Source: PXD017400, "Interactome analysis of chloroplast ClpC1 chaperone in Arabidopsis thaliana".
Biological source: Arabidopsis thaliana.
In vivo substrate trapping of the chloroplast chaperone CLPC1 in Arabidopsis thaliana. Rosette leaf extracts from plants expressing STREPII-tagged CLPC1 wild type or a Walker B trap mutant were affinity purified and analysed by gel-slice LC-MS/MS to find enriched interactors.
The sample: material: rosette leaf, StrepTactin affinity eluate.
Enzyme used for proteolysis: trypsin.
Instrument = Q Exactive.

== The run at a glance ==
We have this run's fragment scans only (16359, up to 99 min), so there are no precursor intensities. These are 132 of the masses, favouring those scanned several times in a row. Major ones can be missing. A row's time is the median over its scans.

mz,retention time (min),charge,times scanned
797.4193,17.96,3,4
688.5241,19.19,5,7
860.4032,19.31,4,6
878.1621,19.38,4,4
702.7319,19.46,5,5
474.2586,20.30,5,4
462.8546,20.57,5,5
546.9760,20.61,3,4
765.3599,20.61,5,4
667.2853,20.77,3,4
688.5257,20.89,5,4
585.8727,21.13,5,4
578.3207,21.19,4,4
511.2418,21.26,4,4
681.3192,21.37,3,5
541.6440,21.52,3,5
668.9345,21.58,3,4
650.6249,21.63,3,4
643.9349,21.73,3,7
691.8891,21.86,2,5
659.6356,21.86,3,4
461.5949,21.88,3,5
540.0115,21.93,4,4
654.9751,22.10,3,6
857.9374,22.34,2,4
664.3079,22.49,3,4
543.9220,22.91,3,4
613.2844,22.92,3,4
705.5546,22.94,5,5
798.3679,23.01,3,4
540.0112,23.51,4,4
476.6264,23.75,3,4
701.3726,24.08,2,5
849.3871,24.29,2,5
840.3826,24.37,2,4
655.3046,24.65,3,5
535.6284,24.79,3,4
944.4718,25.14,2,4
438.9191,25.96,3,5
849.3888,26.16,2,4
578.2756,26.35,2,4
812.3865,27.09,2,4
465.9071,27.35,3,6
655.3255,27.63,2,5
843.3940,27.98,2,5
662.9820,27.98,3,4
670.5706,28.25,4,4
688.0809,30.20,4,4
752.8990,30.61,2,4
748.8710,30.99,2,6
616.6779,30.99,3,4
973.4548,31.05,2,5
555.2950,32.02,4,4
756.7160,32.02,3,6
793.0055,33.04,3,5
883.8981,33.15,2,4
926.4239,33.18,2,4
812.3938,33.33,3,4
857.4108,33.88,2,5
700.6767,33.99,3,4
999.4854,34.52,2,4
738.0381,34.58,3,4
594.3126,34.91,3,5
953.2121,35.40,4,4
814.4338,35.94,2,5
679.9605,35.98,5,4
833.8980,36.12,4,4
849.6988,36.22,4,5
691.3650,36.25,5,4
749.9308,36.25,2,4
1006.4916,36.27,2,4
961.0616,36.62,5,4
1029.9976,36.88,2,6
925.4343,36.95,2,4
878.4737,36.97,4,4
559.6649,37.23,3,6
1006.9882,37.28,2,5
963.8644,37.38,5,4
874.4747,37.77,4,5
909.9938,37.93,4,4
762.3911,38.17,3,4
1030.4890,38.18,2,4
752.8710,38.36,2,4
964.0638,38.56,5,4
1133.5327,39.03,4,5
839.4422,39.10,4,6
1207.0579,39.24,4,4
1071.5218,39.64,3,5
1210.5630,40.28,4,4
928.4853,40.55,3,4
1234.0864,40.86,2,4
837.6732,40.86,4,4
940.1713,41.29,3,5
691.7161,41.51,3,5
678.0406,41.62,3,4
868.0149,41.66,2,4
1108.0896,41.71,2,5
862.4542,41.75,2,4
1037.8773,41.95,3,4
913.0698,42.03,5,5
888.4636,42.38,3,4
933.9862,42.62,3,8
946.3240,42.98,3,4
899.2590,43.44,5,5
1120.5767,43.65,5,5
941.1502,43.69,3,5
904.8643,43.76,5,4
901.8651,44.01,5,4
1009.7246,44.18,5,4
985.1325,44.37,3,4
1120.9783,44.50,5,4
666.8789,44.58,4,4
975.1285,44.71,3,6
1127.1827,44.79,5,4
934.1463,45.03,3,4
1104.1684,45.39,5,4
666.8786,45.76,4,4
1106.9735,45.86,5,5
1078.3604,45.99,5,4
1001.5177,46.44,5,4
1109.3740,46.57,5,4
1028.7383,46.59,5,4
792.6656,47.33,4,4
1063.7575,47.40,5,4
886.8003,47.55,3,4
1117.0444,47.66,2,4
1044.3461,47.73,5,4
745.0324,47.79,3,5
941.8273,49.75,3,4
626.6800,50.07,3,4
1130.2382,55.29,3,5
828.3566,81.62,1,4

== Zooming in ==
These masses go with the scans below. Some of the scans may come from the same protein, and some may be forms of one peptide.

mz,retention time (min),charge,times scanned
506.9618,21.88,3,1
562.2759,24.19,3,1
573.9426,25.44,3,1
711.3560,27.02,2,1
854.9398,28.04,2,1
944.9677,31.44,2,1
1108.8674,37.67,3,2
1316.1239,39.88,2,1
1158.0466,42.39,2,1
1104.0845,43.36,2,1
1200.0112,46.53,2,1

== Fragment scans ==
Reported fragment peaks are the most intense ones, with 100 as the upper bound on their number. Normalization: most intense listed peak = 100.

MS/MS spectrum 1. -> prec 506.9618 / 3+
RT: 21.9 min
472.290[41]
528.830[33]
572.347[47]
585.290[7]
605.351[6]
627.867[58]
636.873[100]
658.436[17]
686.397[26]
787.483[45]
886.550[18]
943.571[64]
Top candidate: FVESLGVEK[Carbamidomethyl]IGKR (35%); FVESLGVEKIGK[Carbamidomethyl]R (35%)
Positional isomers that this scan does not fully resolve.
From: Ribulose bisphosphate carboxylase/oxygenase activase, chloroplastic (RCA, P10896), if the peptide is right
Annotated peaks (first sequence):
mz,ion
472.29,y_8++
528.83,y_9++
572.35,y_10++
627.87,y_11-H2O++
636.87,y_11++
658.44,y_5+
686.40,y_12++
787.48,y_6+
886.55,y_7+
943.57,y_8+

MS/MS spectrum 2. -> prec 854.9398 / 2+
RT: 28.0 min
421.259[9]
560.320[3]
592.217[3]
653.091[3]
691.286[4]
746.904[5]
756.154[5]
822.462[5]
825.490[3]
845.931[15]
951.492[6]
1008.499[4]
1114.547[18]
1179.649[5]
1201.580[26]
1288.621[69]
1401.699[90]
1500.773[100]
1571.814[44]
Top candidate: HAVLSSYEYVSQGLR (99%)
From: Ribulose bisphosphate carboxylase/oxygenase activase, chloroplastic (RCA, P10896)
Annotated peaks:
mz,ion
421.26,b_4+
560.32,y_5+
822.46,y_7+
845.93,parent-H2O++
951.49,y_8+
1114.55,y_9+
1201.58,y_10+
1288.62,y_11+
1401.70,y_12+
1500.77,y_13+
1571.81,y_14+

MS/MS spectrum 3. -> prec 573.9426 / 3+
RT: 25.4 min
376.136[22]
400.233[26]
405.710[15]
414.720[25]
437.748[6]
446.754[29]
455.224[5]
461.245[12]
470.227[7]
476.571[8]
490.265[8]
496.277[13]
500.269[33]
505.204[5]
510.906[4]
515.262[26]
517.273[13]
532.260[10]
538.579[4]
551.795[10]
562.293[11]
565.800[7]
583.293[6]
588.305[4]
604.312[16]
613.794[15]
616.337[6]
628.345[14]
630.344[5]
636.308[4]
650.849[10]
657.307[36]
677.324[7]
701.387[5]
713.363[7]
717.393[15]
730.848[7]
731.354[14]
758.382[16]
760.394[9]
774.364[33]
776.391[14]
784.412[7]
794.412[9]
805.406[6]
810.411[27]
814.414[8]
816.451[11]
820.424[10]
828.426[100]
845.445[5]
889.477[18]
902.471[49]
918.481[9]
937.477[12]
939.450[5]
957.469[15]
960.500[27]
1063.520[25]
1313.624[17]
Top candidate: ATSFSYC[Propionamide]LVDRDSGK (75%)
From: Protein ASPARTIC PROTEASE IN GUARD CELL 1 (ASPG1, Q9LS40), if the peptide is right
Annotated peaks:
mz,ion
532.26,y_9++
562.29,y_5+
613.79,y_10++
657.31,y_11++
677.32,y_6+
730.85,y_12++
758.38,y_7-H2O+
774.36,y_13++
776.39,y_7+
889.48,y_8+
1063.52,y_9+
1313.62,y_11+

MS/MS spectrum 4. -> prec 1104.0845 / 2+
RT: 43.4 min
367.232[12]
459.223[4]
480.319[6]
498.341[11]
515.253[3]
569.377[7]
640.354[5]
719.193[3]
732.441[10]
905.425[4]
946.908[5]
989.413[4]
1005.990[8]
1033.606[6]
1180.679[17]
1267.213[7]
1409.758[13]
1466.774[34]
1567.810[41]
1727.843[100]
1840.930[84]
Top candidate: [Carbamidomethyl]-VPIIC[Carbamidomethyl]TGNDFSTLYAPLIR (70%)
From: Ribulose bisphosphate carboxylase/oxygenase activase, chloroplastic (RCA, P10896), if the peptide is right
Annotated peaks:
mz,ion
367.23,b_3+
480.32,b_4+
498.34,y_4+
569.38,y_5+
640.35,b_5+
732.44,y_6+
1033.61,y_9+
1180.68,y_10+
1409.76,y_12+
1466.77,y_13+
1567.81,y_14+
1727.84,y_15+
1840.93,y_16+

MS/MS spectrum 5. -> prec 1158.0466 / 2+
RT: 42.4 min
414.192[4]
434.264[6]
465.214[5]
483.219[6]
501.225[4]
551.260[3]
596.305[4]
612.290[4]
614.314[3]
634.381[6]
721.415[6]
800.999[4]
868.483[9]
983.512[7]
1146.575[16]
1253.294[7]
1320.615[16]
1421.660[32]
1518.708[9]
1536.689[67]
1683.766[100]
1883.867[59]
Top candidate: GSSSISLFDTC[Propionamide]YDFSSLSTVK (90%)
From: Protein ASPARTIC PROTEASE IN GUARD CELL 1 (ASPG1, Q9LS40)
Annotated peaks:
mz,ion
434.26,y_4+
614.31,b_7-H2O+
634.38,y_6+
721.42,y_7+
868.48,y_8+
983.51,y_9+
1146.58,y_10+
1320.62,y_11+
1421.66,y_12+
1536.69,y_13+
1683.77,y_14+
1883.87,y_16+

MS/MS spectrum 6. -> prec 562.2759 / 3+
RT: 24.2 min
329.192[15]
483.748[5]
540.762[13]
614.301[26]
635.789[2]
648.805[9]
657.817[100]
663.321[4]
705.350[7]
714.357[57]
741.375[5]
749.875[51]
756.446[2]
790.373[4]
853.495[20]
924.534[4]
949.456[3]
Top candidate: DAALSFNGTQYEGRR (90%)
From: Pyruvate dehydrogenase E1 component subunit alpha (AT9943_LOCUS7, A0A7G2DRX4)
Annotated peaks:
mz,ion
483.75,y_8++
540.76,y_9++
614.30,y_10++
648.81,y_11-H2O++
657.82,y_11++
663.32,y_5-NH3+
705.35,y_12-H2O++
714.36,y_12++
749.88,y_13++
949.46,y_8-NH3+

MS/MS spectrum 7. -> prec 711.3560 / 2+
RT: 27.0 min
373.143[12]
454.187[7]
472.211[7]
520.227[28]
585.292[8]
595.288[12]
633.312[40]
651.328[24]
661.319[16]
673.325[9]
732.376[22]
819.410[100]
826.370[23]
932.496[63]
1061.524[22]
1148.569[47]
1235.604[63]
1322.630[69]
Top candidate: VSSSELSVLDEEK (99%)
From: Pyruvate dehydrogenase E1 component subunit alpha (AT9943_LOCUS7, A0A7G2DRX4)
Annotated peaks:
mz,ion
472.21,b_5-H2O+
520.23,y_4+
585.29,b_6-H2O+
633.31,y_5+
732.38,y_6+
819.41,y_7+
932.50,y_8+
1061.52,y_9+
1148.57,y_10+
1235.60,y_11+
1322.63,y_12+

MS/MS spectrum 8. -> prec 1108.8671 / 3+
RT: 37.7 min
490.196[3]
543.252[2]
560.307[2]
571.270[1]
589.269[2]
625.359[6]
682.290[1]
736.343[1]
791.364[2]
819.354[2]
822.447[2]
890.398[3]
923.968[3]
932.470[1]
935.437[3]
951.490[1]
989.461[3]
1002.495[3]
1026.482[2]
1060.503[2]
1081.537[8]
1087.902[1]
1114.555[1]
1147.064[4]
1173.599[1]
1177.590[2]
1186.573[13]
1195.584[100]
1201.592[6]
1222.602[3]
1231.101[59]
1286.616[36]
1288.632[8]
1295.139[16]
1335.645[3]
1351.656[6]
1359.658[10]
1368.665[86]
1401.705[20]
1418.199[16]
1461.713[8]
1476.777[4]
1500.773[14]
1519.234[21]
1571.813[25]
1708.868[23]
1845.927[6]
Compared with scan 2, the neutral mass is about 1615.71 Da heavier. Shared peaks include scan 2's y_7+, y_8+, y_9+, y_10+, y_11+, y_12+, y_13+ and y_14+.
Top candidate: GMVDSVFQAPMGTGTHHAVLSSYEYVSQGLR (99%)
From: Ribulose bisphosphate carboxylase/oxygenase activase, chloroplastic (RCA, P10896)
Annotated peaks:
mz,ion
490.20,b_5+
589.27,b_6+
736.34,b_7+
822.45,y_7+
935.44,b_9+
951.49,y_8+
1002.50,y_18++
1081.54,y_20++
1114.56,y_9+
1147.06,y_21++
1186.57,y_22-H2O++
1195.58,y_22++
1201.59,y_10+
1222.60,y_23-NH3++
1231.10,y_23++
1286.62,y_24-NH3++
1288.63,y_11+
1295.14,y_24++
1359.66,y_25-H2O++
1368.67,y_25++
1401.71,y_12+
1418.20,y_26++
1461.71,y_27++
1500.77,y_13+
1519.23,y_28++
1571.81,y_14+
1708.87,y_15+
1845.93,y_16+

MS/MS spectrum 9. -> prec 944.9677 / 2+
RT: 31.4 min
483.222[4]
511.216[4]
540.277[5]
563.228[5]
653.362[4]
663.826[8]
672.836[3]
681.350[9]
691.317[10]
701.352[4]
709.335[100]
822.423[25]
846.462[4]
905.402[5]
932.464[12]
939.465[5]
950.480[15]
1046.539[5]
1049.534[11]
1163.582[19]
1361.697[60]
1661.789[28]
Top candidate: NIADNPTNVQLPGMYNK (90%)
From: Ribulose bisphosphate carboxylase/oxygenase activase, chloroplastic (RCA, P10896)
Annotated peaks:
mz,ion
511.22,b_5-NH3+
540.28,internal-PTNVQ
563.23,internal-PGMYN
653.36,internal-PTNVQL
672.84,y_12-NH3++
681.35,y_12++
709.34,y_6+
822.42,y_7+
939.47,b_9+
950.48,y_8+
1049.53,y_9+
1163.58,y_10+
1361.70,y_12+
1661.79,y_15+

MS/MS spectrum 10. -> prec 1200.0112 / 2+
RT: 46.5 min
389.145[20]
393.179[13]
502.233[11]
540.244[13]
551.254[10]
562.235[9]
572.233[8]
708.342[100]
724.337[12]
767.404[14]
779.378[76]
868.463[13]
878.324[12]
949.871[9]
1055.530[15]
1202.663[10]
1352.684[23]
Top candidate: [Gln->pyro-Glu]-QYNLDNM[Oxidation]M[Oxidation]DGFYIAPAFMDK (90%)
From: Ribulose bisphosphate carboxylase/oxygenase activase, chloroplastic (RCA, P10896)
Annotated peaks:
mz,ion
389.15,b_3+
393.18,y_3+
502.23,b_4+
540.24,y_4+
562.24,internal-PAFMD
708.34,y_6+
779.38,y_7+
878.32,b_7+
1055.53,y_9+

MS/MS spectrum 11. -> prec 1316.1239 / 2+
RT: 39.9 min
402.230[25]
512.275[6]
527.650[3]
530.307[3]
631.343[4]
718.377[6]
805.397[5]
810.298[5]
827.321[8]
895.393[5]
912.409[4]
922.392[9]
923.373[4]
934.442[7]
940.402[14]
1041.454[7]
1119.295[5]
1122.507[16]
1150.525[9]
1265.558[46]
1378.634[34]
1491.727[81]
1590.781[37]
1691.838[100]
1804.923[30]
Top candidate: YGFSEENITVLIDTDESSTQPTGK (99%)
From: Metacaspase-4 (AMC4, O64517)
Annotated peaks:
mz,ion
402.23,y_4+
512.28,y_5-H2O+
631.34,y_6+
718.38,y_7+
805.40,y_8+
810.30,b_7-NH3+
827.32,b_7+
912.41,a_8+
922.39,b_8-H2O+
923.37,b_8-NH3+
934.44,y_9+
940.40,b_8+
1041.45,b_9+
1122.51,b_10-H2O+
1150.53,y_11+
1265.56,y_12+
1378.63,y_13+
1491.73,y_14+
1590.78,y_15+
1691.84,y_16+
1804.92,y_17+

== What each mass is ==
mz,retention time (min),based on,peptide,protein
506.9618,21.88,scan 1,FVESLGVEK[Carbamidomethyl]IGKR (only a guess),"RCA, if the peptide is right"
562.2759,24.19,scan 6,DAALSFNGTQYEGRR,Pyruvate dehydrogenase E1 component subunit alpha (A0A7G2DRX4)
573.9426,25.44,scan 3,ATSFSYC[Propionamide]LVDRDSGK (uncertain),"ASPG1, if the peptide is right"
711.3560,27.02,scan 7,VSSSELSVLDEEK,Pyruvate dehydrogenase E1 component subunit alpha (A0A7G2DRX4)
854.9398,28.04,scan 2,HAVLSSYEYVSQGLR,RCA
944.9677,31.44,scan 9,NIADNPTNVQLPGMYNK,RCA
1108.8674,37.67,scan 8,GMVDSVFQAPMGTGTHHAVLSSYEYVSQGLR,RCA
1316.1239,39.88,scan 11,YGFSEENITVLIDTDESSTQPTGK,AMC4
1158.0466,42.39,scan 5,GSSSISLFDTC[Propionamide]YDFSSLSTVK,ASPG1
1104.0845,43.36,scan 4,[Carbamidomethyl]-VPIIC[Carbamidomethyl]TGNDFSTLYAPLIR (uncertain),"RCA, if the peptide is right"
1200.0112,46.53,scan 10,[Gln->pyro-Glu]-QYNLDNM[Oxidation]M[Oxidation]DGFYIAPAFMDK,RCA

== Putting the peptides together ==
- Scans 2, 8, 9 and 10: 4 peptides of Ribulose bisphosphate carboxylase/oxygenase activase, chloroplastic (RCA, P10896). These scans cover residues 90-140 and 256-272 of its 474 residues. Scans 1 and 4 may belong here too.
- Scans 6 and 7: 2 peptides of Pyruvate dehydrogenase E1 component subunit alpha (AT9943_LOCUS7, A0A7G2DRX4). These scans cover residues 609-621 and 809-823 of its 835 residues.